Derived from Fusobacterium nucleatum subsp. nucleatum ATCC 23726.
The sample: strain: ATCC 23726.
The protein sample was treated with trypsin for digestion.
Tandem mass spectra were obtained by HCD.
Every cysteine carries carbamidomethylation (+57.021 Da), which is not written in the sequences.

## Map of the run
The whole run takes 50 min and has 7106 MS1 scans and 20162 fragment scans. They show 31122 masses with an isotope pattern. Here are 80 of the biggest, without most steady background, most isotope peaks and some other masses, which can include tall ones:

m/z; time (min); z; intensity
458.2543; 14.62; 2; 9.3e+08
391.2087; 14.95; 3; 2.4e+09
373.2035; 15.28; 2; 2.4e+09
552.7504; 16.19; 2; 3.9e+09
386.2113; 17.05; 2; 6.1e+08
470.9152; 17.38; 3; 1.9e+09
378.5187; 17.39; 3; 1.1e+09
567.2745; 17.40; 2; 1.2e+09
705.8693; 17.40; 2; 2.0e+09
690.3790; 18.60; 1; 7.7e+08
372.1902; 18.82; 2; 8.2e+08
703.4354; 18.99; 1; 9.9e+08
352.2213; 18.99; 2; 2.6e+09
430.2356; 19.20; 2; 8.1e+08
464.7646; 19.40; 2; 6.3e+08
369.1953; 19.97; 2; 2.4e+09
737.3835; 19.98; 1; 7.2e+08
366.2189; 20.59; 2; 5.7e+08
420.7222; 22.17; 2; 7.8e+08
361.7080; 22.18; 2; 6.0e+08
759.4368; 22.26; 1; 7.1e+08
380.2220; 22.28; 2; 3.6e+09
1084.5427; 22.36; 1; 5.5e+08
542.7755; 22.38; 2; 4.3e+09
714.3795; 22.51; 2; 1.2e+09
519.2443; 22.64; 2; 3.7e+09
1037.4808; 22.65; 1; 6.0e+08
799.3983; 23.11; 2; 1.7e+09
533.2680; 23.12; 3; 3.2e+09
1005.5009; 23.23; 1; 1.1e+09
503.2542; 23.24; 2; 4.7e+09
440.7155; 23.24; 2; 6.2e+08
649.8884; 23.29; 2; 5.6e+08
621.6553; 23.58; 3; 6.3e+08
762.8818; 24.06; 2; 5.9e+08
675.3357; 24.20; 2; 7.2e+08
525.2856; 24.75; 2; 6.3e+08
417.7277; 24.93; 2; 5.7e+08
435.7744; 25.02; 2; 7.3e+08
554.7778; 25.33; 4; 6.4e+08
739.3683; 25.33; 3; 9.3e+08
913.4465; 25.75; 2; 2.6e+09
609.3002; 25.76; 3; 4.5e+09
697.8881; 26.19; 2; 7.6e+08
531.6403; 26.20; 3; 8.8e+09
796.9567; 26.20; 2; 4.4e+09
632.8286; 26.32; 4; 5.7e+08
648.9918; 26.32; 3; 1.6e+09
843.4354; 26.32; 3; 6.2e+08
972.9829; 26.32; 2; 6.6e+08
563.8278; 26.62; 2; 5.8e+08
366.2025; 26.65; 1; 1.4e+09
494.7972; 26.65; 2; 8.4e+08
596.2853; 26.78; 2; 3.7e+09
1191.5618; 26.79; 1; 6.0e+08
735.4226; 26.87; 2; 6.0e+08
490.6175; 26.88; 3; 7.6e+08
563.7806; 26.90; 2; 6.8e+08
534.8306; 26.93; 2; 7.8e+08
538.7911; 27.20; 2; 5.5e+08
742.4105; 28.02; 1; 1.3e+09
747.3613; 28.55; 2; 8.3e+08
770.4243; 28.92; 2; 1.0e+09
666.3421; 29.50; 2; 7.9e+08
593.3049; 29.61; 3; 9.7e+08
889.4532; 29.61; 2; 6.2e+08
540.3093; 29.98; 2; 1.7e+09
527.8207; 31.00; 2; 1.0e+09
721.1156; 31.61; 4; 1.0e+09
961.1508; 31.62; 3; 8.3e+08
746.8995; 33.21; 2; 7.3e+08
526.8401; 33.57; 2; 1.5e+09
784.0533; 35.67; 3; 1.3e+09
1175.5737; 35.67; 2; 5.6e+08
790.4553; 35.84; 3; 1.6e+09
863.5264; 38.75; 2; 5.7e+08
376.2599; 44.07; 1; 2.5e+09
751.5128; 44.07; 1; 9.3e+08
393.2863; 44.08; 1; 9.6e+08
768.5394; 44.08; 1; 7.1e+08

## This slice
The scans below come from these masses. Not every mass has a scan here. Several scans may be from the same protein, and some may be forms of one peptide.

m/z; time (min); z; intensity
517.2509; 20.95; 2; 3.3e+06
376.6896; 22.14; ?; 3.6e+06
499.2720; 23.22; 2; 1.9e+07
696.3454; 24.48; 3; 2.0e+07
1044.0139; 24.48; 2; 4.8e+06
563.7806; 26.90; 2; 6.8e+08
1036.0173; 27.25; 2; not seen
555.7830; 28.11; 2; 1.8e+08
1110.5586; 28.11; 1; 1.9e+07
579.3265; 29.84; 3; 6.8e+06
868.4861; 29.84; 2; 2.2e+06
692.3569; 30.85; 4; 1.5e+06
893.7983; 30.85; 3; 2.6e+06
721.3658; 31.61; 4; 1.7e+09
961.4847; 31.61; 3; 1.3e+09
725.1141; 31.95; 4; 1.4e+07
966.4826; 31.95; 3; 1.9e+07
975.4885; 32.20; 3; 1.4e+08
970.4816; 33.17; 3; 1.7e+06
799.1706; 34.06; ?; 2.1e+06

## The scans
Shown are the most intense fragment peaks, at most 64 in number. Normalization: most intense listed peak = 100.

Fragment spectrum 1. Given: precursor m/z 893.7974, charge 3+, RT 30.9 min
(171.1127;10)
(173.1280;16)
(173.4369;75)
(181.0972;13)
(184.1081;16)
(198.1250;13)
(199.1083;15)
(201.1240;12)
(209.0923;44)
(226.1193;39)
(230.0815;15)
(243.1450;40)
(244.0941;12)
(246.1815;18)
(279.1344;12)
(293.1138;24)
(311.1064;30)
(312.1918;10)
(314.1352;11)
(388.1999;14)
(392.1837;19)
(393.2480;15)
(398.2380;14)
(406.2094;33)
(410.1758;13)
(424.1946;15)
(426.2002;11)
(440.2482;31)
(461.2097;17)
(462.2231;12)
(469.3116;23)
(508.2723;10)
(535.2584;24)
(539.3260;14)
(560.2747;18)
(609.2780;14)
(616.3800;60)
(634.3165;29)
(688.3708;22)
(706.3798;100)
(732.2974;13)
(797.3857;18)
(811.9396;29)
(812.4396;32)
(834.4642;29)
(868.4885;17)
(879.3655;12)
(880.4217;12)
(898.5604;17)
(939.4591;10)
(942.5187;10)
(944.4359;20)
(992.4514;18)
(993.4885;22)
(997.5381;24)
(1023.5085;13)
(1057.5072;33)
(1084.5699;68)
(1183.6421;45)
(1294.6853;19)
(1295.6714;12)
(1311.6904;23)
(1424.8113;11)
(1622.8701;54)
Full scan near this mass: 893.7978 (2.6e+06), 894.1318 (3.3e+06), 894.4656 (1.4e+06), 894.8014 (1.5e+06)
Best candidate: NKYEVYM(ox)LPTLQVSYKPTDFVK, 99%
Protein: Major outer membrane protein (HMPREF0397_1003, D5RCR8)
Labelled peaks:
(171.1127;10) internal-PT-28
(173.1280;16) n/a
(173.4369;75) n/a
(181.0972;13) internal-PT-18
(184.1081;16) n/a
(198.1250;13) n/a
(199.1083;15) internal-PT
(201.1240;12) n/a
(209.0923;44) n/a
(226.1193;39) b(2)-17
(230.0815;15) n/a
(243.1450;40) b(2)
(244.0941;12) n/a
(246.1815;18) y(2)
(279.1344;12) n/a
(293.1138;24) internal-YE
(311.1064;30) internal-YM(ox)
(312.1918;10) internal-LPT
(314.1352;11) internal-PTD
(388.1999;14) b(3)-18
(392.1837;19) internal-YEV
(393.2480;15) y(3)
(398.2380;14) n/a
(406.2094;33) b(3)
(410.1758;13) internal-VYM(ox)
(424.1946;15) n/a
(426.2002;11) n/a
(440.2482;31) internal-PTLQ
(461.2097;17) n/a
(462.2231;12) n/a
(469.3116;23) n/a
(508.2723;10) y(4)
(535.2584;24) b(4)
(539.3260;14) n/a
(560.2747;18) internal-PTDFV
(609.2780;14) n/a
(616.3800;60) n/a
(634.3165;29) b(5)
(688.3708;22) y(6)-18
(706.3798;100) y(6)
(732.2974;13) n/a
(797.3857;18) b(6)
(811.9396;29) y(14)(2+)
(812.4396;32) y(14)(2+)+i
(834.4642;29) y(7)
(868.4885;17) y(15)(2+)
(879.3655;12) n/a
(880.4217;12) b(7)-64
(898.5604;17) n/a
(939.4591;10) n/a
(942.5187;10) n/a
(944.4359;20) b(7)
(992.4514;18) n/a
(993.4885;22) n/a
(997.5381;24) y(8)
(1023.5085;13) n/a
(1057.5072;33) b(8)
(1084.5699;68) y(9)
(1183.6421;45) y(10)
(1294.6853;19) y(11)-17
(1295.6714;12) n/a
(1311.6904;23) y(11)
(1424.8113;11) n/a
(1622.8701;54) y(14)

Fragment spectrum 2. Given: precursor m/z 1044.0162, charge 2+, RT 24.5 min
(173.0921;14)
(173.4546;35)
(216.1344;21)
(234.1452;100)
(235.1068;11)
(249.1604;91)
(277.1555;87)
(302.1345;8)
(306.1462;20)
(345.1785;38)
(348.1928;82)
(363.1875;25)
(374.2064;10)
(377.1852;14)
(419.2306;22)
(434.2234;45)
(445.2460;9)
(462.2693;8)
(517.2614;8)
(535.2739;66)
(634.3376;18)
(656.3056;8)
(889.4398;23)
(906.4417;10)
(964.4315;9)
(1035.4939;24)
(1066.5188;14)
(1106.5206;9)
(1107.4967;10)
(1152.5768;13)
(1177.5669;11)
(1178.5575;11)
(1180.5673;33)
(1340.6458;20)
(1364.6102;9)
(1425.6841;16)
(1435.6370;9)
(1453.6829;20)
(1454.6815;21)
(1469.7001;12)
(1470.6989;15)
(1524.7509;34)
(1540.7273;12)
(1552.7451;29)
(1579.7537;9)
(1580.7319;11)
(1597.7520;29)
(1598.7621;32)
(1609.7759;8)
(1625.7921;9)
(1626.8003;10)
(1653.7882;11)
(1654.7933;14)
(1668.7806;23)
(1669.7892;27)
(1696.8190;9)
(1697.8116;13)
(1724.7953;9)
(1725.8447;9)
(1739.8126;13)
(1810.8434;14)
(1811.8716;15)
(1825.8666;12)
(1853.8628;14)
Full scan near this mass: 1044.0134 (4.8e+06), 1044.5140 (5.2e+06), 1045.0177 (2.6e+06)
Best candidate: LYAAAGAEYRNW(ox)AVTAESK, 75%
Protein: Major outer membrane protein (HMPREF0397_1003, D5RCR8), if the peptide is right
Labelled peaks:
(173.0921;14) internal-TA
(173.4546;35) n/a
(216.1344;21) y(2)-18
(234.1452;100) y(2)
(235.1068;11) internal-YA
(249.1604;91) a(2)
(277.1555;87) b(2)
(302.1345;8) internal-TAE
(306.1462;20) n/a
(345.1785;38) y(3)-18
(348.1928;82) b(3)
(363.1875;25) y(3)
(374.2064;10) n/a
(377.1852;14) n/a
(419.2306;22) b(4)
(434.2234;45) y(4)
(445.2460;9) n/a
(462.2693;8) n/a
(517.2614;8) y(5)-18
(535.2739;66) y(5)
(634.3376;18) y(6)
(656.3056;8) n/a
(889.4398;23) y(8)-18
(906.4417;10) n/a
(964.4315;9) n/a
(1035.4939;24) precursor-17(2+)
(1066.5188;14) b(10)
(1106.5206;9) n/a
(1107.4967;10) n/a
(1152.5768;13) a(11)
(1177.5669;11) y(10)
(1178.5575;11) n/a
(1180.5673;33) b(11)
(1340.6458;20) y(11)
(1364.6102;9) b(12)-18
(1425.6841;16) a(13)
(1435.6370;9) n/a
(1453.6829;20) b(13)
(1454.6815;21) b(13)+i
(1469.7001;12) y(12)
(1470.6989;15) y(12)+i
(1524.7509;34) a(14)
(1540.7273;12) y(13)
(1552.7451;29) b(14)
(1579.7537;9) y(14)-18
(1580.7319;11) y(14)-17
(1597.7520;29) y(14)
(1598.7621;32) y(14)+i
(1609.7759;8) n/a
(1625.7921;9) a(15)
(1626.8003;10) a(15)+i
(1653.7882;11) b(15)
(1654.7933;14) b(15)+i
(1668.7806;23) y(15)
(1669.7892;27) y(15)+i
(1696.8190;9) n/a
(1697.8116;13) n/a
(1724.7953;9) n/a
(1725.8447;9) n/a
(1739.8126;13) y(16)
(1810.8434;14) y(17)
(1811.8716;15) n/a
(1825.8666;12) a(17)
(1853.8628;14) b(17)

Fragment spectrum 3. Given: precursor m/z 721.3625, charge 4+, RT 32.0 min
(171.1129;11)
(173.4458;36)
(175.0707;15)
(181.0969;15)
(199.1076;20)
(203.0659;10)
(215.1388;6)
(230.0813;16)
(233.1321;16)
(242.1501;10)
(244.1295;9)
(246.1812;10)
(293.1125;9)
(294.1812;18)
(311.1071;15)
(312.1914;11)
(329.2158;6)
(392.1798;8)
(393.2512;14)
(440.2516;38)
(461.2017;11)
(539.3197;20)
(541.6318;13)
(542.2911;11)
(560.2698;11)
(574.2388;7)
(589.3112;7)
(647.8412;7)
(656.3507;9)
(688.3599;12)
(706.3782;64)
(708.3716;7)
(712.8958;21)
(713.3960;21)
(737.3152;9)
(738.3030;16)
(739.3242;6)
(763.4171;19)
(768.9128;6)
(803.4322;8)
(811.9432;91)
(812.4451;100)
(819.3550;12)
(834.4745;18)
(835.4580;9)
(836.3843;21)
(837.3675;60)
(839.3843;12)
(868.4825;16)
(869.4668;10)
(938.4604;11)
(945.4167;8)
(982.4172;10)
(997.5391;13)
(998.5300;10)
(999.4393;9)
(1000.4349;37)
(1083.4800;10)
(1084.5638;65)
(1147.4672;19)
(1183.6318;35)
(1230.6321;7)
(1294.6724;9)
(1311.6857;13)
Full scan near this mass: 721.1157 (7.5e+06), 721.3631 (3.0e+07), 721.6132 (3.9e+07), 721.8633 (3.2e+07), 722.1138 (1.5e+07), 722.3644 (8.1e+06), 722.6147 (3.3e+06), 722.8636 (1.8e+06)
Compared with scan 1, the neutral mass is about 203.05 Da heavier. Shared peaks include that scan's y(6), y(7), y(8), y(9), y(10), y(11), y(14)(2+) and y(15)(2+). Shifted by that mass: that scan's b(4) to 738.3030 (b(6) here), b(5) to 837.3675 (b(7) here), b(6) to 1000.4349 (b(8) here), b(7) to 1147.4672 (b(9) here).
Best candidate: DSN(deam)KYEVYM(ox)LPTLQVSYKPTDFVK, 90%
Protein: Major outer membrane protein (HMPREF0397_1003, D5RCR8)
Labelled peaks:
(171.1129;11) internal-PT-28
(173.4458;36) n/a
(175.0707;15) a(2)
(181.0969;15) internal-PT-18
(199.1076;20) internal-PT
(203.0659;10) b(2)
(215.1388;6) internal-TL
(230.0813;16) n/a
(233.1321;16) n/a
(242.1501;10) internal-LQ
(244.1295;9) internal-N(deam)K
(246.1812;10) y(2)
(293.1125;9) internal-YE
(294.1812;18) internal-LPT-18
(311.1071;15) internal-YM(ox)
(312.1914;11) internal-LPT
(329.2158;6) n/a
(392.1798;8) internal-YEV
(393.2512;14) y(3)
(440.2516;38) internal-PTLQ
(461.2017;11) internal-PTDF
(539.3197;20) internal-PTLQV
(541.6318;13) y(14)(3+)
(542.2911;11) n/a
(560.2698;11) internal-PTDFV
(574.2388;7) b(9)(2+)
(589.3112;7) n/a
(647.8412;7) y(11)-17(2+)
(656.3507;9) y(11)(2+)
(688.3599;12) y(6)-18
(706.3782;64) y(6)
(708.3716;7) n/a
(712.8958;21) y(12)(2+)
(713.3960;21) y(12)(2+)+i
(737.3152;9) n/a
(738.3030;16) b(6)
(739.3242;6) n/a
(763.4171;19) y(13)(2+)
(768.9128;6) n/a
(803.4322;8) y(14)-17(2+)
(811.9432;91) y(14)(2+)
(812.4451;100) y(14)(2+)+i
(819.3550;12) b(7)-18
(834.4745;18) y(7)
(835.4580;9) n/a
(836.3843;21) n/a
(837.3675;60) b(7)
(839.3843;12) n/a
(868.4825;16) y(15)(2+)
(869.4668;10) n/a
(938.4604;11) n/a
(945.4167;8) n/a
(982.4172;10) b(8)-18
(997.5391;13) y(8)
(998.5300;10) n/a
(999.4393;9) n/a
(1000.4349;37) b(8)
(1083.4800;10) n/a
(1084.5638;65) y(9)
(1147.4672;19) b(9)
(1183.6318;35) y(10)
(1230.6321;7) n/a
(1294.6724;9) y(11)-17
(1311.6857;13) y(11)

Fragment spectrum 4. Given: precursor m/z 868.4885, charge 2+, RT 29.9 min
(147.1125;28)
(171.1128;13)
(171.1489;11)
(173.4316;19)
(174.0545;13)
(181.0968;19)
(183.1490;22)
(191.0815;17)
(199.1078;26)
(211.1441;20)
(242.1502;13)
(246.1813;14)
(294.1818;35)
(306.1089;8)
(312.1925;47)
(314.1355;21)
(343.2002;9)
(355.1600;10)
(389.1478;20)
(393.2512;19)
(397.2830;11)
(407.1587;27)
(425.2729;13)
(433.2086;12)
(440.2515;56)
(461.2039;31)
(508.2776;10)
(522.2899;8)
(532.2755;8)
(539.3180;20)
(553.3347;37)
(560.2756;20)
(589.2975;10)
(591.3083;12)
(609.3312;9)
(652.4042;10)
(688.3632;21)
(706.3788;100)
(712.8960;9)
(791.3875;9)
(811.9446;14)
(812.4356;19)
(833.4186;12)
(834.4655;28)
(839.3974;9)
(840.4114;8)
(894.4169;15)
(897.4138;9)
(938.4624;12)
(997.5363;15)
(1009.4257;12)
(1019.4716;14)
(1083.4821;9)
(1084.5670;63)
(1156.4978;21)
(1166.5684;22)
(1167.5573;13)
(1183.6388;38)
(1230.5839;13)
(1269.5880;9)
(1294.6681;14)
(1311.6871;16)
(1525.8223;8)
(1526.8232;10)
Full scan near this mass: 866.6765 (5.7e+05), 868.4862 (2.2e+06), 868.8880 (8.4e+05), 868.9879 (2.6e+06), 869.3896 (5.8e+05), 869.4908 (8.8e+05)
Compared with scan 1, this peptide measures about 943.41 Da lighter. The peaks in common include that scan's y(4), y(6), y(7), y(8), y(9), y(10), y(11) and y(14)(2+).
Best candidate: LPTLQVSYKPTDFVK, 99%
Protein: Major outer membrane protein (HMPREF0397_1003, D5RCR8)
Labelled peaks:
(147.1125;28) y(1)
(171.1128;13) internal-PT-28
(171.1489;11) n/a
(173.4316;19) n/a
(174.0545;13) n/a
(181.0968;19) internal-PT-18
(183.1490;22) a(2)
(191.0815;17) n/a
(199.1078;26) internal-PT
(211.1441;20) b(2)
(242.1502;13) internal-LQ
(246.1813;14) y(2)
(294.1818;35) b(3)-18
(306.1089;8) n/a
(312.1925;47) b(3)
(314.1355;21) internal-PTD
(343.2002;9) internal-TLQ
(355.1600;10) n/a
(389.1478;20) n/a
(393.2512;19) y(3)
(397.2830;11) a(4)
(407.1587;27) n/a
(425.2729;13) b(4)
(433.2086;12) n/a
(440.2515;56) internal-PTLQ
(461.2039;31) internal-PTDF
(508.2776;10) y(4)
(522.2899;8) n/a
(532.2755;8) n/a
(539.3180;20) internal-PTLQV
(553.3347;37) b(5)
(560.2756;20) internal-PTDFV
(589.2975;10) n/a
(591.3083;12) y(5)-18
(609.3312;9) y(5)
(652.4042;10) b(6)
(688.3632;21) y(6)-18
(706.3788;100) y(6)
(712.8960;9) y(12)(2+)
(791.3875;9) n/a
(811.9446;14) y(14)(2+)
(812.4356;19) n/a
(833.4186;12) n/a
(834.4655;28) y(7)
(839.3974;9) n/a
(840.4114;8) n/a
(894.4169;15) n/a
(897.4138;9) n/a
(938.4624;12) n/a
(997.5363;15) y(8)
(1009.4257;12) n/a
(1019.4716;14) n/a
(1083.4821;9) n/a
(1084.5670;63) y(9)
(1156.4978;21) n/a
(1166.5684;22) n/a
(1167.5573;13) n/a
(1183.6388;38) y(10)
(1230.5839;13) n/a
(1269.5880;9) n/a
(1294.6681;14) y(11)-17
(1311.6871;16) y(11)
(1525.8223;8) y(13)
(1526.8232;10) y(13)+i

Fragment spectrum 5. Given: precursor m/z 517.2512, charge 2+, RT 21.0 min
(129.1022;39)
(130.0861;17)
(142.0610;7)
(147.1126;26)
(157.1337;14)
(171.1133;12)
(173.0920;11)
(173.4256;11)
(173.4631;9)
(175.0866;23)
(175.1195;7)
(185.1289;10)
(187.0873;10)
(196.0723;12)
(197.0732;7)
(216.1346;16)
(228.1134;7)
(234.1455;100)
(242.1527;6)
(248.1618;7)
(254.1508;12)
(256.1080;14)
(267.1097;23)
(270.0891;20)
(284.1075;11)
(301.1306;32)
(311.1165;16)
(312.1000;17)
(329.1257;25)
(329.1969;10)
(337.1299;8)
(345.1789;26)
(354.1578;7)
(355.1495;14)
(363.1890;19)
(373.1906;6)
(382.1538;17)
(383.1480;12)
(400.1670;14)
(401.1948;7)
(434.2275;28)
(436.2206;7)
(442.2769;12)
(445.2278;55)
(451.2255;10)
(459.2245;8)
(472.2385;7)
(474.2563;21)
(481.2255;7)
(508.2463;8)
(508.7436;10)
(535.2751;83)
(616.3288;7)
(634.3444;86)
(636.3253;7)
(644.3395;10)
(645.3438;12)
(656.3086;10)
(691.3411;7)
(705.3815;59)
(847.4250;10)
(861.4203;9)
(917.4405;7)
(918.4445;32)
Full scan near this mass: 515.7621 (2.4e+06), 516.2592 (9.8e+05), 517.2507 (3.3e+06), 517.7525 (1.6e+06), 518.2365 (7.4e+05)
Best candidate: (fo)-NWAVTAESK, 75%
Protein: Major outer membrane protein (HMPREF0397_1003, D5RCR8), if the peptide is right
Labelled peaks:
(129.1022;39) y(1)-18
(130.0861;17) y(1)-17
(142.0610;7) n/a
(147.1126;26) y(1)
(157.1337;14) n/a
(171.1133;12) internal-AV
(173.0920;11) internal-TA
(173.4256;11) n/a
(173.4631;9) n/a
(175.0866;23) n/a
(175.1195;7) n/a
(185.1289;10) n/a
(187.0873;10) n/a
(196.0723;12) n/a
(197.0732;7) n/a
(216.1346;16) y(2)-18
(228.1134;7) n/a
(234.1455;100) y(2)
(242.1527;6) n/a
(248.1618;7) n/a
(254.1508;12) n/a
(256.1080;14) n/a
(267.1097;23) n/a
(270.0891;20) n/a
(284.1075;11) n/a
(301.1306;32) a(2)
(311.1165;16) b(2)-18
(312.1000;17) b(2)-17
(329.1257;25) b(2)
(329.1969;10) n/a
(337.1299;8) n/a
(345.1789;26) y(3)-18
(354.1578;7) n/a
(355.1495;14) n/a
(363.1890;19) y(3)
(373.1906;6) n/a
(382.1538;17) b(3)-18
(383.1480;12) n/a
(400.1670;14) b(3)
(401.1948;7) n/a
(434.2275;28) y(4)
(436.2206;7) n/a
(442.2769;12) n/a
(445.2278;55) n/a
(451.2255;10) n/a
(459.2245;8) n/a
(472.2385;7) n/a
(474.2563;21) n/a
(481.2255;7) b(4)-18
(508.2463;8) precursor-18(2+)
(508.7436;10) precursor-17(2+)
(535.2751;83) y(5)
(616.3288;7) y(6)-18
(634.3444;86) y(6)
(636.3253;7) n/a
(644.3395;10) n/a
(645.3438;12) n/a
(656.3086;10) n/a
(691.3411;7) n/a
(705.3815;59) y(7)
(847.4250;10) n/a
(861.4203;9) n/a
(917.4405;7) n/a
(918.4445;32) n/a

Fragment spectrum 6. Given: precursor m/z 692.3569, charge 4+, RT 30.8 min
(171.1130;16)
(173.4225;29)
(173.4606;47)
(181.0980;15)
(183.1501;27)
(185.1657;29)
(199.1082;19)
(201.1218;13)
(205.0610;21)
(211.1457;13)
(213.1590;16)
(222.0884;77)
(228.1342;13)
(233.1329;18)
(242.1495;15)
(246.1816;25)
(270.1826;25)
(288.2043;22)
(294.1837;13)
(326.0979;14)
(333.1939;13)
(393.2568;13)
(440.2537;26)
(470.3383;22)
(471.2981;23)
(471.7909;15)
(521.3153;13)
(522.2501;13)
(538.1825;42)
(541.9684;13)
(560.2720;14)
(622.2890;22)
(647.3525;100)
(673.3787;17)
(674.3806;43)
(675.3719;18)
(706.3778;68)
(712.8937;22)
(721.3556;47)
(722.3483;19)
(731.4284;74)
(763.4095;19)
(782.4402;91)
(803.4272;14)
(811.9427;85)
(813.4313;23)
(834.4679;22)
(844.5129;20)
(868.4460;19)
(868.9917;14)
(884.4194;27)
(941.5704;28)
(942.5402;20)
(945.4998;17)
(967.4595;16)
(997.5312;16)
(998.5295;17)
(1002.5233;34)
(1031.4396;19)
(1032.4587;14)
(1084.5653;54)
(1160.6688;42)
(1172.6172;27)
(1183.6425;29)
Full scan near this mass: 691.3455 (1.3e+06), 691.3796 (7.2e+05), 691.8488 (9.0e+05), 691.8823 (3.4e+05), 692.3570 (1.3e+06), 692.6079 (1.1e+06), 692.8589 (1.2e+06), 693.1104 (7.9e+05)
Compared with scan 1, the neutral mass is about 87.03 Da heavier. The two peak together, so the shorter may have broken off the longer in the ion source. The peaks in common include scan 1's y(2), y(3), y(6), y(7), y(8), y(9), y(10) and y(14)(2+). Moved by the same mass: that scan's b(4) to 622.2890 (b(5) here), b(5) to 721.3556 (b(6) here), b(6) to 884.4194 (b(7) here).
Best candidate: SNKYEVYM(ox)LPTLQVSYKPTDFVK, 99%
Protein: Major outer membrane protein (HMPREF0397_1003, D5RCR8)
Labelled peaks:
(171.1130;16) n/a
(173.4225;29) n/a
(173.4606;47) n/a
(181.0980;15) n/a
(183.1501;27) n/a
(185.1657;29) n/a
(199.1082;19) n/a
(201.1218;13) n/a
(205.0610;21) n/a
(211.1457;13) n/a
(213.1590;16) n/a
(222.0884;77) n/a
(228.1342;13) n/a
(233.1329;18) n/a
(242.1495;15) n/a
(246.1816;25) y(2)
(270.1826;25) n/a
(288.2043;22) n/a
(294.1837;13) n/a
(326.0979;14) n/a
(333.1939;13) n/a
(393.2568;13) y(3)
(440.2537;26) internal-PTLQ
(470.3383;22) n/a
(471.2981;23) n/a
(471.7909;15) n/a
(521.3153;13) n/a
(522.2501;13) n/a
(538.1825;42) n/a
(541.9684;13) n/a
(560.2720;14) internal-PTDFV
(622.2890;22) b(5)
(647.3525;100) y(11)-18(2+)
(673.3787;17) n/a
(674.3806;43) n/a
(675.3719;18) n/a
(706.3778;68) y(6)
(712.8937;22) y(12)(2+)
(721.3556;47) b(6)
(722.3483;19) n/a
(731.4284;74) n/a
(763.4095;19) y(13)(2+)
(782.4402;91) n/a
(803.4272;14) y(14)-17(2+)
(811.9427;85) y(14)(2+)
(813.4313;23) n/a
(834.4679;22) y(7)
(844.5129;20) n/a
(868.4460;19) n/a
(868.9917;14) n/a
(884.4194;27) b(7)
(941.5704;28) n/a
(942.5402;20) n/a
(945.4998;17) n/a
(967.4595;16) b(8)-64
(997.5312;16) y(8)
(998.5295;17) y(8)+i
(1002.5233;34) n/a
(1031.4396;19) b(8)
(1032.4587;14) n/a
(1084.5653;54) y(9)
(1160.6688;42) n/a
(1172.6172;27) n/a
(1183.6425;29) y(10)

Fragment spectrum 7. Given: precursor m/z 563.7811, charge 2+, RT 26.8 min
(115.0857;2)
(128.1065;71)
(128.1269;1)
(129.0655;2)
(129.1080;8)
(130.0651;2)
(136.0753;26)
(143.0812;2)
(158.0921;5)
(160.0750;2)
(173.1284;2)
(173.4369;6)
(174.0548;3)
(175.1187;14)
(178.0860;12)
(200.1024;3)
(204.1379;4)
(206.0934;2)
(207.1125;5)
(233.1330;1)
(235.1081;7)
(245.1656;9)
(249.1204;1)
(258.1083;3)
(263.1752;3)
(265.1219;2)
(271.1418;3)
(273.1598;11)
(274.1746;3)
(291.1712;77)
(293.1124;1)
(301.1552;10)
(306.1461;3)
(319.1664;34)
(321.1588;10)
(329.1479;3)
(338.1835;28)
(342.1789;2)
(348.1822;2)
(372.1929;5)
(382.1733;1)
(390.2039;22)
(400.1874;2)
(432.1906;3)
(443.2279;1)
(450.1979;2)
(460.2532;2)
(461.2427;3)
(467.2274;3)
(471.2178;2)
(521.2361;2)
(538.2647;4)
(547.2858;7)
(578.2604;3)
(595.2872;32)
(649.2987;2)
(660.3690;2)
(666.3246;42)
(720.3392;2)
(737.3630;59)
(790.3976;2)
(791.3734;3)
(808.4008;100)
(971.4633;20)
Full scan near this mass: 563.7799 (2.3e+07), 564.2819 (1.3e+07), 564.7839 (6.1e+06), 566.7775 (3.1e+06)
Best candidate: (ac)-LYAAAGAEYR, 80%
Protein: Major outer membrane protein (HMPREF0397_1003, D5RCR8), if the peptide is right
Labelled peaks:
(115.0857;2) internal-AA-28
(128.1065;71) a(1)
(128.1269;1) n/a
(129.0655;2) internal-AG
(129.1080;8) a(1)+i
(130.0651;2) n/a
(136.0753;26) Imm-Y
(143.0812;2) internal-AA
(158.0921;5) y(1)-17
(160.0750;2) n/a
(173.1284;2) n/a
(173.4369;6) n/a
(174.0548;3) n/a
(175.1187;14) y(1)
(178.0860;12) n/a
(200.1024;3) internal-AAG
(204.1379;4) n/a
(206.0934;2) n/a
(207.1125;5) internal-YA-28
(233.1330;1) n/a
(235.1081;7) internal-YA
(245.1656;9) n/a
(249.1204;1) n/a
(258.1083;3) internal-GAE
(263.1752;3) n/a
(265.1219;2) internal-EY-28
(271.1418;3) internal-AAAG
(273.1598;11) n/a
(274.1746;3) n/a
(291.1712;77) a(2)
(293.1124;1) internal-EY
(301.1552;10) b(2)-18
(306.1461;3) internal-YAA
(319.1664;34) b(2)
(321.1588;10) y(2)-17
(329.1479;3) internal-AGAE
(338.1835;28) y(2)
(342.1789;2) n/a
(348.1822;2) n/a
(372.1929;5) b(3)-18
(382.1733;1) n/a
(390.2039;22) b(3)
(400.1874;2) n/a
(432.1906;3) n/a
(443.2279;1) b(4)-18
(450.1979;2) y(3)-17
(460.2532;2) n/a
(461.2427;3) b(4)
(467.2274;3) y(3)
(471.2178;2) n/a
(521.2361;2) y(4)-17
(538.2647;4) y(4)
(547.2858;7) n/a
(578.2604;3) y(5)-17
(595.2872;32) y(5)
(649.2987;2) y(6)-17
(660.3690;2) n/a
(666.3246;42) y(6)
(720.3392;2) y(7)-17
(737.3630;59) y(7)
(790.3976;2) n/a
(791.3734;3) y(8)-17
(808.4008;100) y(8)
(971.4633;20) y(9)

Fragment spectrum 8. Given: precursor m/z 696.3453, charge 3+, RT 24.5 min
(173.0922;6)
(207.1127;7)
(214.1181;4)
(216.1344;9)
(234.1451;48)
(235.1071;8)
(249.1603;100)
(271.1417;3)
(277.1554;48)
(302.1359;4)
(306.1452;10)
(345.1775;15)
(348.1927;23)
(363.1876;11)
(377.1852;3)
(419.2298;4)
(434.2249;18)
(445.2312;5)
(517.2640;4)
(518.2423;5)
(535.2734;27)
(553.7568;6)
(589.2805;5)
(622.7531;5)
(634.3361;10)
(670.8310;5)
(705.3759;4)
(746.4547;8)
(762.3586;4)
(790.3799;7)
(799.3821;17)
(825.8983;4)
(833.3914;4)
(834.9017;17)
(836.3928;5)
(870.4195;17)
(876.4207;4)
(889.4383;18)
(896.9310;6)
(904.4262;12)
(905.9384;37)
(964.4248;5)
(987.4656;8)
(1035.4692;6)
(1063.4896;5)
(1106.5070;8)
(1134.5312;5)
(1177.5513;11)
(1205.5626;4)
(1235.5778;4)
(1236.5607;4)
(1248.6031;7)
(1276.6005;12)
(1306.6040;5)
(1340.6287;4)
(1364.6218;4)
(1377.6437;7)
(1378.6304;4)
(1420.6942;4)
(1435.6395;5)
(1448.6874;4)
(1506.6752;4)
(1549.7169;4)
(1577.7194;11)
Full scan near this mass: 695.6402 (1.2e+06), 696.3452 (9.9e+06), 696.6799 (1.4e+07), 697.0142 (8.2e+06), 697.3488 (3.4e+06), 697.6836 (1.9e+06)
Best candidate: LYAAAGAEYRNW(ox)AVTAESK, 70%
Protein: Major outer membrane protein (HMPREF0397_1003, D5RCR8), if the peptide is right
Labelled peaks:
(173.0922;6) y(3)-18(2+)
(207.1127;7) internal-YA-28
(214.1181;4) internal-AAA
(216.1344;9) y(2)-18
(234.1451;48) y(2)
(235.1071;8) internal-YA
(249.1603;100) a(2)
(271.1417;3) internal-AAAG
(277.1554;48) b(2)
(302.1359;4) internal-TAE
(306.1452;10) internal-YAA
(345.1775;15) y(3)-18
(348.1927;23) b(3)
(363.1876;11) y(3)
(377.1852;3) n/a
(419.2298;4) b(4)
(434.2249;18) y(4)
(445.2312;5) n/a
(517.2640;4) y(5)-18
(518.2423;5) y(5)-17
(535.2734;27) y(5)
(553.7568;6) n/a
(589.2805;5) n/a
(622.7531;5) n/a
(634.3361;10) y(6)
(670.8310;5) y(11)(2+)
(705.3759;4) y(7)
(746.4547;8) n/a
(762.3586;4) y(13)-17(2+)
(790.3799;7) y(14)-18(2+)
(799.3821;17) y(14)(2+)
(825.8983;4) y(15)-18(2+)
(833.3914;4) n/a
(834.9017;17) y(15)(2+)
(836.3928;5) n/a
(870.4195;17) y(16)(2+)
(876.4207;4) n/a
(889.4383;18) y(8)-18
(896.9310;6) y(17)-18(2+)
(904.4262;12) n/a
(905.9384;37) y(17)(2+)
(964.4248;5) n/a
(987.4656;8) y(18)(2+)
(1035.4692;6) n/a
(1063.4896;5) n/a
(1106.5070;8) n/a
(1134.5312;5) n/a
(1177.5513;11) n/a
(1205.5626;4) n/a
(1235.5778;4) n/a
(1236.5607;4) n/a
(1248.6031;7) n/a
(1276.6005;12) n/a
(1306.6040;5) n/a
(1340.6287;4) n/a
(1364.6218;4) b(12)-18
(1377.6437;7) n/a
(1378.6304;4) n/a
(1420.6942;4) n/a
(1435.6395;5) n/a
(1448.6874;4) n/a
(1506.6752;4) n/a
(1549.7169;4) n/a
(1577.7194;11) n/a

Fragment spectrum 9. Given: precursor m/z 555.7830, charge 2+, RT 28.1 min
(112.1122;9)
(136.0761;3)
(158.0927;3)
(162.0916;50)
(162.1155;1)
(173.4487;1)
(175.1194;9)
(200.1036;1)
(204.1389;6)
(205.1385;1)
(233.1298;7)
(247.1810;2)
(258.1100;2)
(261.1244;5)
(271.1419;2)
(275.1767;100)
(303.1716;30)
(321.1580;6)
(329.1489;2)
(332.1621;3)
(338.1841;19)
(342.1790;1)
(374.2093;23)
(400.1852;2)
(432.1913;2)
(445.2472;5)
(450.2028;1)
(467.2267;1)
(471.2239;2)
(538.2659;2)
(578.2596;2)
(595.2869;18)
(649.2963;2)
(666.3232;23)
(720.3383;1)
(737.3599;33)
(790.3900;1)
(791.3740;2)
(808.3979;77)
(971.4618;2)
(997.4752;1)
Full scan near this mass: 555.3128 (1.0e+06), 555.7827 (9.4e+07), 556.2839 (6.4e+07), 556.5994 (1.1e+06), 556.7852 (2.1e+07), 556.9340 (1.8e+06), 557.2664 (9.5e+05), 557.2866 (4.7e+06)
Best candidate: (+26)-LYAAAGAEYR, 85%
Protein: Major outer membrane protein (HMPREF0397_1003, D5RCR8)
Labelled peaks:
(112.1122;9) a(1)
(136.0761;3) Imm-Y
(158.0927;3) y(1)-17
(162.0916;50) n/a
(162.1155;1) n/a
(173.4487;1) n/a
(175.1194;9) y(1)
(200.1036;1) internal-AAG
(204.1389;6) n/a
(205.1385;1) n/a
(233.1298;7) n/a
(247.1810;2) n/a
(258.1100;2) internal-GAE
(261.1244;5) n/a
(271.1419;2) internal-AAAG
(275.1767;100) a(2)
(303.1716;30) b(2)
(321.1580;6) y(2)-17
(329.1489;2) internal-AGAE
(332.1621;3) n/a
(338.1841;19) y(2)
(342.1790;1) n/a
(374.2093;23) b(3)
(400.1852;2) n/a
(432.1913;2) n/a
(445.2472;5) b(4)
(450.2028;1) y(3)-17
(467.2267;1) y(3)
(471.2239;2) n/a
(538.2659;2) y(4)
(578.2596;2) y(5)-17
(595.2869;18) y(5)
(649.2963;2) y(6)-17
(666.3232;23) y(6)
(720.3383;1) y(7)-17
(737.3599;33) y(7)
(790.3900;1) y(8)-18
(791.3740;2) y(8)-17
(808.3979;77) y(8)
(971.4618;2) y(9)
(997.4752;1) n/a

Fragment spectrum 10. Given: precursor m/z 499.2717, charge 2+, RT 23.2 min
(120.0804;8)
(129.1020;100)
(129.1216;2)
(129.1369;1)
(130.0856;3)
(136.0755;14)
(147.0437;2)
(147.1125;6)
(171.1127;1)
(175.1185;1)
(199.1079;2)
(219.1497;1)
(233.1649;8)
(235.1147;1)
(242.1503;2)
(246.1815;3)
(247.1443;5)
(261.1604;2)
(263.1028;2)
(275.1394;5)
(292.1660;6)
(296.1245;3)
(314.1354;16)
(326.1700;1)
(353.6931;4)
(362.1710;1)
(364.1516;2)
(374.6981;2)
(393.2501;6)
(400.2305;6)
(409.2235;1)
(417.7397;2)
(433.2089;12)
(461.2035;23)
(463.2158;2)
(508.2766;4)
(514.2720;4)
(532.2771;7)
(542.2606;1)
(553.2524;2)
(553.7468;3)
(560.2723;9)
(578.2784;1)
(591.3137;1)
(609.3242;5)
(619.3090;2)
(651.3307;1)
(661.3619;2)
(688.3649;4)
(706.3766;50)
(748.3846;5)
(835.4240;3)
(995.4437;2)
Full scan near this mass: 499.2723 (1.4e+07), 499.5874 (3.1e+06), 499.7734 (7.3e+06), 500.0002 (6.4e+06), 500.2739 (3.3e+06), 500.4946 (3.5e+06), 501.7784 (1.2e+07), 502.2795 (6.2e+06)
Against scan 4, the neutral mass is about 738.43 Da lighter. Recurring here: scan 4's y(1), y(2), y(3), y(4), y(5) and y(6).
Best candidate: YKPTDFVK, 99%
Protein: Major outer membrane protein (HMPREF0397_1003, D5RCR8)
Labelled peaks:
(120.0804;8) Imm-F
(129.1020;100) y(1)-18
(129.1216;2) n/a
(129.1369;1) n/a
(130.0856;3) y(1)-17
(136.0755;14) Imm-Y
(147.0437;2) n/a
(147.1125;6) y(1)
(171.1127;1) n/a
(175.1185;1) n/a
(199.1079;2) n/a
(219.1497;1) n/a
(233.1649;8) n/a
(235.1147;1) n/a
(242.1503;2) n/a
(246.1815;3) y(2)
(247.1443;5) n/a
(261.1604;2) n/a
(263.1028;2) n/a
(275.1394;5) b(2)-17
(292.1660;6) b(2)
(296.1245;3) internal-PTD-18
(314.1354;16) internal-PTD
(326.1700;1) n/a
(353.6931;4) y(6)(2+)
(362.1710;1) internal-DFV
(364.1516;2) internal-TDF
(374.6981;2) n/a
(393.2501;6) y(3)
(400.2305;6) n/a
(409.2235;1) y(7)-17(2+)
(417.7397;2) y(7)(2+)
(433.2089;12) n/a
(461.2035;23) internal-PTDF
(463.2158;2) internal-TDFV
(508.2766;4) y(4)
(514.2720;4) n/a
(532.2771;7) n/a
(542.2606;1) n/a
(553.2524;2) n/a
(553.7468;3) n/a
(560.2723;9) internal-PTDFV
(578.2784;1) n/a
(591.3137;1) y(5)-18
(609.3242;5) y(5)
(619.3090;2) n/a
(651.3307;1) n/a
(661.3619;2) n/a
(688.3649;4) y(6)-18
(706.3766;50) y(6)
(748.3846;5) n/a
(835.4240;3) n/a
(995.4437;2) n/a

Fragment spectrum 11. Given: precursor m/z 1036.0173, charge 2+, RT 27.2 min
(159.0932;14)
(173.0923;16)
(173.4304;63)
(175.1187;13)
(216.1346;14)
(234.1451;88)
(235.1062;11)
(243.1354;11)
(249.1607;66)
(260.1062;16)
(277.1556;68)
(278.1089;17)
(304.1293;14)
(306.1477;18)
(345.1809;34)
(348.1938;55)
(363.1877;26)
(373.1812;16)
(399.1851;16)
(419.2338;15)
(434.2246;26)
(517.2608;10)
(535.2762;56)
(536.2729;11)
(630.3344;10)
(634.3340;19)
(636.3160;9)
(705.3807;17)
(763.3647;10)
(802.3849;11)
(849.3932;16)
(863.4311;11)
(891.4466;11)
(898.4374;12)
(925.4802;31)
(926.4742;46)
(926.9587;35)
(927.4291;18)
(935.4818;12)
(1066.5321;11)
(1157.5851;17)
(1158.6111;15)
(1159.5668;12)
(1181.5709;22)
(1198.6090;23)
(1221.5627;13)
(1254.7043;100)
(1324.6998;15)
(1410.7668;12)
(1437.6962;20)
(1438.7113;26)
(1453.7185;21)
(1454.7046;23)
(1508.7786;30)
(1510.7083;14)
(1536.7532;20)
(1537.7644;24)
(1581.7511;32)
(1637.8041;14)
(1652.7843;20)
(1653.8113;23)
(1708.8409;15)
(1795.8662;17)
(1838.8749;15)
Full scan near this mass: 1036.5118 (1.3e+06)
Best candidate: LYAAAGAEYRNWAVTAESK, 99%
Protein: Major outer membrane protein (HMPREF0397_1003, D5RCR8)
Labelled peaks:
(159.0932;14) Imm-W
(173.0923;16) internal-TA
(173.4304;63) n/a
(175.1187;13) n/a
(216.1346;14) y(2)-18
(234.1451;88) y(2)
(235.1062;11) internal-YA
(243.1354;11) n/a
(249.1607;66) a(2)
(260.1062;16) n/a
(277.1556;68) b(2)
(278.1089;17) n/a
(304.1293;14) n/a
(306.1477;18) internal-YAA
(345.1809;34) y(3)-18
(348.1938;55) b(3)
(363.1877;26) y(3)
(373.1812;16) n/a
(399.1851;16) n/a
(419.2338;15) b(4)
(434.2246;26) y(4)
(517.2608;10) y(5)-18
(535.2762;56) y(5)
(536.2729;11) n/a
(630.3344;10) n/a
(634.3340;19) y(6)
(636.3160;9) n/a
(705.3807;17) y(7)
(763.3647;10) n/a
(802.3849;11) n/a
(849.3932;16) n/a
(863.4311;11) n/a
(891.4466;11) y(8)
(898.4374;12) n/a
(925.4802;31) n/a
(926.4742;46) n/a
(926.9587;35) n/a
(927.4291;18) n/a
(935.4818;12) n/a
(1066.5321;11) b(10)
(1157.5851;17) n/a
(1158.6111;15) n/a
(1159.5668;12) n/a
(1181.5709;22) n/a
(1198.6090;23) n/a
(1221.5627;13) n/a
(1254.7043;100) n/a
(1324.6998;15) n/a
(1410.7668;12) n/a
(1437.6962;20) b(13)
(1438.7113;26) b(13)+i
(1453.7185;21) y(12)
(1454.7046;23) n/a
(1508.7786;30) n/a
(1510.7083;14) n/a
(1536.7532;20) b(14)
(1537.7644;24) b(14)+i
(1581.7511;32) y(14)
(1637.8041;14) b(15)
(1652.7843;20) y(15)
(1653.8113;23) n/a
(1708.8409;15) b(16)
(1795.8662;17) n/a
(1838.8749;15) n/a

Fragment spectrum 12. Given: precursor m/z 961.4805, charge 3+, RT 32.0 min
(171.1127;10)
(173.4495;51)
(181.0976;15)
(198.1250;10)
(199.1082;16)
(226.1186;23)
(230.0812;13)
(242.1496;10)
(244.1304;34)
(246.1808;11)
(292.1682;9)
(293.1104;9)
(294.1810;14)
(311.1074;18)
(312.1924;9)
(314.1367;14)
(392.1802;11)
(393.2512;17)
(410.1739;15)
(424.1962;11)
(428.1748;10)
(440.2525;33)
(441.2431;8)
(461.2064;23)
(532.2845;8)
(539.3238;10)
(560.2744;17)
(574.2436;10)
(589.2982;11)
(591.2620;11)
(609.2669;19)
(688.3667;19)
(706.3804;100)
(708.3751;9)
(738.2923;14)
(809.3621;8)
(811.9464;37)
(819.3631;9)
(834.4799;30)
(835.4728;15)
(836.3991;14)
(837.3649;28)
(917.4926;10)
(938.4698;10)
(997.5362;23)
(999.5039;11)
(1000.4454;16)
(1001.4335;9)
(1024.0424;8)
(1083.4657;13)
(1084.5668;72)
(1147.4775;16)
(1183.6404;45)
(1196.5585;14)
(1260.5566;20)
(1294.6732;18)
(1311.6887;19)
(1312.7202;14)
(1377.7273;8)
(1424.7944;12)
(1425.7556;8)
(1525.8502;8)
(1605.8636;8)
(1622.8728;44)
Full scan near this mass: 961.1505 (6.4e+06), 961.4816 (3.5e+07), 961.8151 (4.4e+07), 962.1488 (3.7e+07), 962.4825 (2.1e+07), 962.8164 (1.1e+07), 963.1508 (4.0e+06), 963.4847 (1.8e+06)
Same neutral mass as scan 3, at another charge and at about the same time. The peaks in common include that scan's y(3), y(6), y(7), y(8), y(9), y(10), y(11) and y(14)(2+).
Best candidate: DSN(deam)KYEVYM(ox)LPTLQVSYKPTDFVK, 95%
Protein: Major outer membrane protein (HMPREF0397_1003, D5RCR8)
Labelled peaks:
(171.1127;10) internal-PT-28
(173.4495;51) n/a
(181.0976;15) internal-PT-18
(198.1250;10) n/a
(199.1082;16) internal-PT
(226.1186;23) n/a
(230.0812;13) n/a
(242.1496;10) internal-LQ
(244.1304;34) internal-N(deam)K
(246.1808;11) y(2)
(292.1682;9) internal-KY
(293.1104;9) n/a
(294.1810;14) internal-LPT-18
(311.1074;18) internal-YM(ox)
(312.1924;9) internal-LPT
(314.1367;14) internal-PTD
(392.1802;11) internal-YEV
(393.2512;17) y(3)
(410.1739;15) b(7)-18(2+)
(424.1962;11) n/a
(428.1748;10) b(4)-18
(440.2525;33) internal-PTLQ
(441.2431;8) n/a
(461.2064;23) internal-PTDF
(532.2845;8) n/a
(539.3238;10) internal-PTLQV
(560.2744;17) internal-PTDFV
(574.2436;10) b(9)(2+)
(589.2982;11) n/a
(591.2620;11) n/a
(609.2669;19) n/a
(688.3667;19) y(6)-18
(706.3804;100) y(6)
(708.3751;9) n/a
(738.2923;14) b(6)
(809.3621;8) n/a
(811.9464;37) y(14)(2+)
(819.3631;9) b(7)-18
(834.4799;30) y(7)
(835.4728;15) n/a
(836.3991;14) n/a
(837.3649;28) b(7)
(917.4926;10) n/a
(938.4698;10) n/a
(997.5362;23) y(8)
(999.5039;11) n/a
(1000.4454;16) b(8)
(1001.4335;9) n/a
(1024.0424;8) n/a
(1083.4657;13) b(9)-64
(1084.5668;72) y(9)
(1147.4775;16) b(9)
(1183.6404;45) y(10)
(1196.5585;14) b(10)-64
(1260.5566;20) b(10)
(1294.6732;18) y(11)-17
(1311.6887;19) y(11)
(1312.7202;14) n/a
(1377.7273;8) n/a
(1424.7944;12) y(12)
(1425.7556;8) n/a
(1525.8502;8) y(13)
(1605.8636;8) y(14)-17
(1622.8728;44) y(14)

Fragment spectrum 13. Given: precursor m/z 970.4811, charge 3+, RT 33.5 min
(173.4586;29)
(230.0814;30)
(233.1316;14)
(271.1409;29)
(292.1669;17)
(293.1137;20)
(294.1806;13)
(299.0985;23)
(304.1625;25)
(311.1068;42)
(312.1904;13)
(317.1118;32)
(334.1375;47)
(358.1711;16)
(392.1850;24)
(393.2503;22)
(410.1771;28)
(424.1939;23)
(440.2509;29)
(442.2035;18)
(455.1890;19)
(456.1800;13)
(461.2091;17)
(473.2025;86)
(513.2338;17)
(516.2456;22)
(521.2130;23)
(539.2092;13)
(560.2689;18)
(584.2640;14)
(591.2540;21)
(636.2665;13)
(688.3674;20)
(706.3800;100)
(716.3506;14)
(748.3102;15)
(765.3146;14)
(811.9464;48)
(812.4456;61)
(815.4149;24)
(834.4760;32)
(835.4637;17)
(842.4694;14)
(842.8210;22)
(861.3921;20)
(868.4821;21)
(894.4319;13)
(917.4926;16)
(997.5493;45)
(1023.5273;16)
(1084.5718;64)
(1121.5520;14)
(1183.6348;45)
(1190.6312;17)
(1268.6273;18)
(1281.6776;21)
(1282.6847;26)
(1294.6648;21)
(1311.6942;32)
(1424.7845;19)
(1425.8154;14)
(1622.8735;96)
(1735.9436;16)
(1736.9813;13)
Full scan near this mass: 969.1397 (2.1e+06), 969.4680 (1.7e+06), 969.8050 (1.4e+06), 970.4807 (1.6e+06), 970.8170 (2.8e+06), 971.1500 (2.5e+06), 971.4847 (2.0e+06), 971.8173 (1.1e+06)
Relative to scan 3, this peptide measures about 27.00 Da heavier. The peaks in common include that scan's y(6), y(7), y(8), y(9), y(10), y(11), y(14)(2+) and y(15)(2+). Moved by the same mass: scan 3's b(6) to 765.3146.
Best candidate: DSNK(fo)YEVYM(ox)LPTLQVSYKPTDFVK, 90%
Protein: Major outer membrane protein (HMPREF0397_1003, D5RCR8)
Labelled peaks:
(173.4586;29) n/a
(230.0814;30) n/a
(233.1316;14) n/a
(271.1409;29) internal-NK(fo)
(292.1669;17) internal-YK
(293.1137;20) internal-YE
(294.1806;13) internal-LPT-18
(299.0985;23) b(3)-18
(304.1625;25) n/a
(311.1068;42) internal-YM(ox)
(312.1904;13) internal-LPT
(317.1118;32) b(3)
(334.1375;47) n/a
(358.1711;16) internal-SNK(fo)
(392.1850;24) internal-YEV
(393.2503;22) y(3)
(410.1771;28) internal-VYM(ox)
(424.1939;23) internal-YM(ox)L
(440.2509;29) internal-PTLQ
(442.2035;18) n/a
(455.1890;19) b(4)-18
(456.1800;13) b(4)-17
(461.2091;17) n/a
(473.2025;86) b(4)
(513.2338;17) n/a
(516.2456;22) n/a
(521.2130;23) n/a
(539.2092;13) n/a
(560.2689;18) n/a
(584.2640;14) n/a
(591.2540;21) n/a
(636.2665;13) b(5)
(688.3674;20) y(6)-18
(706.3800;100) y(6)
(716.3506;14) n/a
(748.3102;15) n/a
(765.3146;14) b(6)
(811.9464;48) y(14)(2+)
(812.4456;61) y(14)(2+)+i
(815.4149;24) n/a
(834.4760;32) y(7)
(835.4637;17) n/a
(842.4694;14) n/a
(842.8210;22) n/a
(861.3921;20) n/a
(868.4821;21) y(15)(2+)
(894.4319;13) n/a
(917.4926;16) n/a
(997.5493;45) y(8)
(1023.5273;16) y(17)(2+)
(1084.5718;64) y(9)
(1121.5520;14) n/a
(1183.6348;45) y(10)
(1190.6312;17) n/a
(1268.6273;18) n/a
(1281.6776;21) n/a
(1282.6847;26) n/a
(1294.6648;21) y(11)-17
(1311.6942;32) y(11)
(1424.7845;19) y(12)
(1425.8154;14) n/a
(1622.8735;96) y(14)
(1735.9436;16) y(15)
(1736.9813;13) n/a

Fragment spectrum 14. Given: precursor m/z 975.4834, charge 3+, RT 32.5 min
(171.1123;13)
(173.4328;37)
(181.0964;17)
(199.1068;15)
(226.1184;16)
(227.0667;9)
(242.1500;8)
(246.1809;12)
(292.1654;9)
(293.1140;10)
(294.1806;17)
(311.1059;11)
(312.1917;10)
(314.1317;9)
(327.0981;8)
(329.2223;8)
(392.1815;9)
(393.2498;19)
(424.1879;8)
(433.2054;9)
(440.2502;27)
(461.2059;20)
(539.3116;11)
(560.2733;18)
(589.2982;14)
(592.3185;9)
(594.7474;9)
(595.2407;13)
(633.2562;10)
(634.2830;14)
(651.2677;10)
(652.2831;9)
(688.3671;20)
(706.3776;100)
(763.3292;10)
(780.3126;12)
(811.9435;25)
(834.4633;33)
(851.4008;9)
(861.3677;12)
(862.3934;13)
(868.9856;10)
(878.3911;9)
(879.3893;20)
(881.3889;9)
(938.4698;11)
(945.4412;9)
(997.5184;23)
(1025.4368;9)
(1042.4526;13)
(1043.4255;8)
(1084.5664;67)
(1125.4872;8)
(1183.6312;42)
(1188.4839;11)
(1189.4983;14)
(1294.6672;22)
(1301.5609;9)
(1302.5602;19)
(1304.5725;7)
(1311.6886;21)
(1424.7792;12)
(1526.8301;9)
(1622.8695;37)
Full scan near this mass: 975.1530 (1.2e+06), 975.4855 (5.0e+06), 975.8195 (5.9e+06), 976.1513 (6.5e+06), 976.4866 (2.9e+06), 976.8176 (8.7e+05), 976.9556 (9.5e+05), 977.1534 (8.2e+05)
Against scan 13, the neutral mass is about 15.01 Da heavier. Shared peaks include that scan's y(6), y(7), y(9), y(10), y(11), y(12), y(14) and y(14)(2+). Moved by the same mass: scan 13's b(5) to 651.2677, b(6) to 780.3126.
Best candidate: (carb)-DSNKYEVYM(ox)LPTLQVSYKPTDFVK, 75%
Protein: Major outer membrane protein (HMPREF0397_1003, D5RCR8), if the peptide is right
Labelled peaks:
(171.1123;13) internal-PT-28
(173.4328;37) n/a
(181.0964;17) internal-PT-18
(199.1068;15) internal-PT
(226.1184;16) n/a
(227.0667;9) n/a
(242.1500;8) internal-LQ
(246.1809;12) y(2)
(292.1654;9) internal-KY
(293.1140;10) internal-YE
(294.1806;17) internal-LPT-18
(311.1059;11) internal-YM(ox)
(312.1917;10) internal-LPT
(314.1317;9) internal-PTD
(327.0981;8) n/a
(329.2223;8) n/a
(392.1815;9) internal-YEV
(393.2498;19) y(3)
(424.1879;8) internal-YM(ox)L
(433.2054;9) n/a
(440.2502;27) internal-PTLQ
(461.2059;20) n/a
(539.3116;11) n/a
(560.2733;18) internal-PTDFV
(589.2982;14) n/a
(592.3185;9) y(10)(2+)
(594.7474;9) n/a
(595.2407;13) b(9)(2+)
(633.2562;10) b(5)-18
(634.2830;14) n/a
(651.2677;10) b(5)
(652.2831;9) n/a
(688.3671;20) y(6)-18
(706.3776;100) y(6)
(763.3292;10) n/a
(780.3126;12) b(6)
(811.9435;25) y(14)(2+)
(834.4633;33) y(7)
(851.4008;9) n/a
(861.3677;12) b(7)-18
(862.3934;13) b(14)-18(2+)
(868.9856;10) n/a
(878.3911;9) n/a
(879.3893;20) b(7)
(881.3889;9) n/a
(938.4698;11) n/a
(945.4412;9) n/a
(997.5184;23) y(8)
(1025.4368;9) b(8)-17
(1042.4526;13) b(8)
(1043.4255;8) n/a
(1084.5664;67) y(9)
(1125.4872;8) b(9)-64
(1183.6312;42) y(10)
(1188.4839;11) n/a
(1189.4983;14) b(9)
(1294.6672;22) y(11)-17
(1301.5609;9) n/a
(1302.5602;19) b(10)
(1304.5725;7) n/a
(1311.6886;21) y(11)
(1424.7792;12) y(12)
(1526.8301;9) n/a
(1622.8695;37) y(14)

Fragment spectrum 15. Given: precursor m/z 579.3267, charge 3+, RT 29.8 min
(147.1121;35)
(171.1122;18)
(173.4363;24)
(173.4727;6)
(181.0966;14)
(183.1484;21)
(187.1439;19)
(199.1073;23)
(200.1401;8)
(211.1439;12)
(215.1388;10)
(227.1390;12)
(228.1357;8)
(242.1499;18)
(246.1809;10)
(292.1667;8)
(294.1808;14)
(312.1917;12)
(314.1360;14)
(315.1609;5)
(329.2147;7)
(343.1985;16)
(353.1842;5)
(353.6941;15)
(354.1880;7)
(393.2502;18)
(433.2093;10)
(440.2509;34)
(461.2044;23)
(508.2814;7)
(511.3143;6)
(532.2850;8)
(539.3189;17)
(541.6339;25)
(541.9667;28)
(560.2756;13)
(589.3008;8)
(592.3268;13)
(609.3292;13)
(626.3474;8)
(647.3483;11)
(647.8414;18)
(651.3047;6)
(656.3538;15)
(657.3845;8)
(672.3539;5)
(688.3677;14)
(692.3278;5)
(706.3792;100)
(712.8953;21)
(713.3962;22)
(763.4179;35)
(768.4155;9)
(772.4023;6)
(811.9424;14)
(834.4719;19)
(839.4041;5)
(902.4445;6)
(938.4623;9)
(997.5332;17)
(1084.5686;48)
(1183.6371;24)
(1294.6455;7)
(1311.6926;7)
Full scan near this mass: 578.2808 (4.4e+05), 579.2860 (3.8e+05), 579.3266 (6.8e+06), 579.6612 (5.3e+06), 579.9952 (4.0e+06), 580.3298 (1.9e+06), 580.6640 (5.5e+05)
Same neutral mass as scan 4, at another charge and at about the same time. The peaks in common include scan 4's y(6), y(7), y(8), y(9), y(10), y(11), y(12)(2+) and y(14)(2+).
Best candidate: LPTLQVSYKPTDFVK, 99%
Protein: Major outer membrane protein (HMPREF0397_1003, D5RCR8)
Labelled peaks:
(147.1121;35) y(1)
(171.1122;18) internal-PT-28
(173.4363;24) n/a
(173.4727;6) n/a
(181.0966;14) internal-PT-18
(183.1484;21) a(2)
(187.1439;19) internal-TL-28
(199.1073;23) internal-PT
(200.1401;8) internal-QV-28
(211.1439;12) b(2)
(215.1388;10) internal-TL
(227.1390;12) n/a
(228.1357;8) internal-QV
(242.1499;18) internal-LQ
(246.1809;10) y(2)
(292.1667;8) internal-YK
(294.1808;14) b(3)-18
(312.1917;12) b(3)
(314.1360;14) internal-PTD
(315.1609;5) n/a
(329.2147;7) n/a
(343.1985;16) internal-TLQ
(353.1842;5) n/a
(353.6941;15) y(6)(2+)
(354.1880;7) n/a
(393.2502;18) y(3)
(433.2093;10) n/a
(440.2509;34) internal-PTLQ
(461.2044;23) internal-PTDF
(508.2814;7) y(4)
(511.3143;6) n/a
(532.2850;8) n/a
(539.3189;17) internal-PTLQV
(541.6339;25) y(14)(3+)
(541.9667;28) y(14)(3+)+i
(560.2756;13) internal-PTDFV
(589.3008;8) n/a
(592.3268;13) y(10)(2+)
(609.3292;13) y(5)
(626.3474;8) internal-PTLQVS
(647.3483;11) y(11)-18(2+)
(647.8414;18) y(11)-17(2+)
(651.3047;6) n/a
(656.3538;15) y(11)(2+)
(657.3845;8) n/a
(672.3539;5) b(12)(2+)
(688.3677;14) y(6)-18
(692.3278;5) n/a
(706.3792;100) y(6)
(712.8953;21) y(12)(2+)
(713.3962;22) y(12)(2+)+i
(763.4179;35) y(13)(2+)
(768.4155;9) n/a
(772.4023;6) n/a
(811.9424;14) y(14)(2+)
(834.4719;19) y(7)
(839.4041;5) n/a
(902.4445;6) n/a
(938.4623;9) n/a
(997.5332;17) y(8)
(1084.5686;48) y(9)
(1183.6371;24) y(10)
(1294.6455;7) n/a
(1311.6926;7) y(11)

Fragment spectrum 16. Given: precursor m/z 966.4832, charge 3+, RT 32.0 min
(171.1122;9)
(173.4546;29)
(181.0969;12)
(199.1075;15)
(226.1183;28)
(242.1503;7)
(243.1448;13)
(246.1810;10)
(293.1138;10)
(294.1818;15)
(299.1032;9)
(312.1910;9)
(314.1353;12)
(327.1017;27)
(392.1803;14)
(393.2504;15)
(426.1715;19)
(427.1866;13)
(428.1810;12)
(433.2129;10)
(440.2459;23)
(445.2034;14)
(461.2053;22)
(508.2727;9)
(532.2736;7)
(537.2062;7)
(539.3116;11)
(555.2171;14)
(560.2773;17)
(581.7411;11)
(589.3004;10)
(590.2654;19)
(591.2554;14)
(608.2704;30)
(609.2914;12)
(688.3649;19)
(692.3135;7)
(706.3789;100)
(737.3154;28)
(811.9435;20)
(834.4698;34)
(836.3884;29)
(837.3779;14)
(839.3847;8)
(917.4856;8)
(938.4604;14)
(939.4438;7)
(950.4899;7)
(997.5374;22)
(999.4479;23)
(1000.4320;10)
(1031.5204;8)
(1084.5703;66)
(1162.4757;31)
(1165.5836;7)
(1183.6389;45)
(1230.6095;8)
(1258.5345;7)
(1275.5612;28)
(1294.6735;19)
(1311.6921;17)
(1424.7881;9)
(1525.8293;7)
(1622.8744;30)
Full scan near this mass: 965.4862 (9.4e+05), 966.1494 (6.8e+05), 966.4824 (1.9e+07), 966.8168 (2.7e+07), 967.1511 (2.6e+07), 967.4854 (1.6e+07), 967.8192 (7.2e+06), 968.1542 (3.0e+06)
Compared with scan 4, this peptide measures about 1161.47 Da heavier. The peaks in common include that scan's y(6), y(7), y(8), y(9), y(10), y(11), y(13) and y(14)(2+).
Best candidate: DSNKYEVYM(diox)LPTLQVSYKPTDFVK, 90%
Protein: Major outer membrane protein (HMPREF0397_1003, D5RCR8)
Labelled peaks:
(171.1122;9) internal-PT-28
(173.4546;29) n/a
(181.0969;12) internal-PT-18
(199.1075;15) internal-PT
(226.1183;28) n/a
(242.1503;7) internal-LQ
(243.1448;13) internal-NK
(246.1810;10) y(2)
(293.1138;10) internal-YE
(294.1818;15) internal-LPT-18
(299.1032;9) b(3)-18
(312.1910;9) internal-LPT
(314.1353;12) internal-PTD
(327.1017;27) internal-YM(diox)
(392.1803;14) internal-YEV
(393.2504;15) y(3)
(426.1715;19) internal-VYM(diox)
(427.1866;13) b(4)-18
(428.1810;12) b(4)-17
(433.2129;10) n/a
(440.2459;23) n/a
(445.2034;14) b(4)
(461.2053;22) internal-PTDF
(508.2727;9) y(4)
(532.2736;7) n/a
(537.2062;7) n/a
(539.3116;11) n/a
(555.2171;14) internal-EVYM(diox)
(560.2773;17) n/a
(581.7411;11) b(9)(2+)
(589.3004;10) n/a
(590.2654;19) b(5)-18
(591.2554;14) n/a
(608.2704;30) b(5)
(609.2914;12) n/a
(688.3649;19) y(6)-18
(692.3135;7) n/a
(706.3789;100) y(6)
(737.3154;28) b(6)
(811.9435;20) y(14)(2+)
(834.4698;34) y(7)
(836.3884;29) b(7)
(837.3779;14) n/a
(839.3847;8) n/a
(917.4856;8) n/a
(938.4604;14) n/a
(939.4438;7) n/a
(950.4899;7) n/a
(997.5374;22) y(8)
(999.4479;23) b(8)
(1000.4320;10) n/a
(1031.5204;8) y(17)(2+)
(1084.5703;66) y(9)
(1162.4757;31) b(9)
(1165.5836;7) n/a
(1183.6389;45) y(10)
(1230.6095;8) n/a
(1258.5345;7) b(10)-17
(1275.5612;28) b(10)
(1294.6735;19) y(11)-17
(1311.6921;17) y(11)
(1424.7881;9) y(12)
(1525.8293;7) y(13)
(1622.8744;30) y(14)

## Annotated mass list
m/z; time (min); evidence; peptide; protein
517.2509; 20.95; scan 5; (fo)-NWAVTAESK (uncertain); Major outer membrane protein (D5RCR8), if the peptide is right
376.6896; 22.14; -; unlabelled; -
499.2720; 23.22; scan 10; YKPTDFVK; Major outer membrane protein (D5RCR8)
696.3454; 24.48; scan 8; LYAAAGAEYRNW(ox)AVTAESK (uncertain); Major outer membrane protein (D5RCR8), if the peptide is right
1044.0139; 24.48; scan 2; LYAAAGAEYRNW(ox)AVTAESK (uncertain); Major outer membrane protein (D5RCR8), if the peptide is right
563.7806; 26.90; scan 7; (ac)-LYAAAGAEYR (uncertain); Major outer membrane protein (D5RCR8), if the peptide is right
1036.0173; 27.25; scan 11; LYAAAGAEYRNWAVTAESK; Major outer membrane protein (D5RCR8)
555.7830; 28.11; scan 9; (+26)-LYAAAGAEYR; Major outer membrane protein (D5RCR8)
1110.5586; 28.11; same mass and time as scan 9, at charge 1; (+26)-LYAAAGAEYR; Major outer membrane protein (D5RCR8)
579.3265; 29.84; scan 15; LPTLQVSYKPTDFVK; Major outer membrane protein (D5RCR8)
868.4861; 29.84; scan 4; LPTLQVSYKPTDFVK; Major outer membrane protein (D5RCR8)
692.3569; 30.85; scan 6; SNKYEVYM(ox)LPTLQVSYKPTDFVK; Major outer membrane protein (D5RCR8)
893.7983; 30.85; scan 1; NKYEVYM(ox)LPTLQVSYKPTDFVK; Major outer membrane protein (D5RCR8)
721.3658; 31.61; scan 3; DSN(deam)KYEVYM(ox)LPTLQVSYKPTDFVK; Major outer membrane protein (D5RCR8)
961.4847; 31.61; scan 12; DSN(deam)KYEVYM(ox)LPTLQVSYKPTDFVK; Major outer membrane protein (D5RCR8)
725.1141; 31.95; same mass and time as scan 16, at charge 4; DSNKYEVYM(diox)LPTLQVSYKPTDFVK; Major outer membrane protein (D5RCR8)
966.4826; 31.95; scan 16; DSNKYEVYM(diox)LPTLQVSYKPTDFVK; Major outer membrane protein (D5RCR8)
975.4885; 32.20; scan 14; (carb)-DSNKYEVYM(ox)LPTLQVSYKPTDFVK (uncertain); Major outer membrane protein (D5RCR8), if the peptide is right
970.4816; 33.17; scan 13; DSNK(fo)YEVYM(ox)LPTLQVSYKPTDFVK; Major outer membrane protein (D5RCR8)
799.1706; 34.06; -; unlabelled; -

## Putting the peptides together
- Scans 1, 3, 4, 6, 9, 10, 11, 12, 13, 15 and 16: 7 peptides of Major outer membrane protein (HMPREF0397_1003, D5RCR8). These scans cover residues 308-350 of its 368 residues. Scans 2, 5, 7, 8 and 14 may belong here too.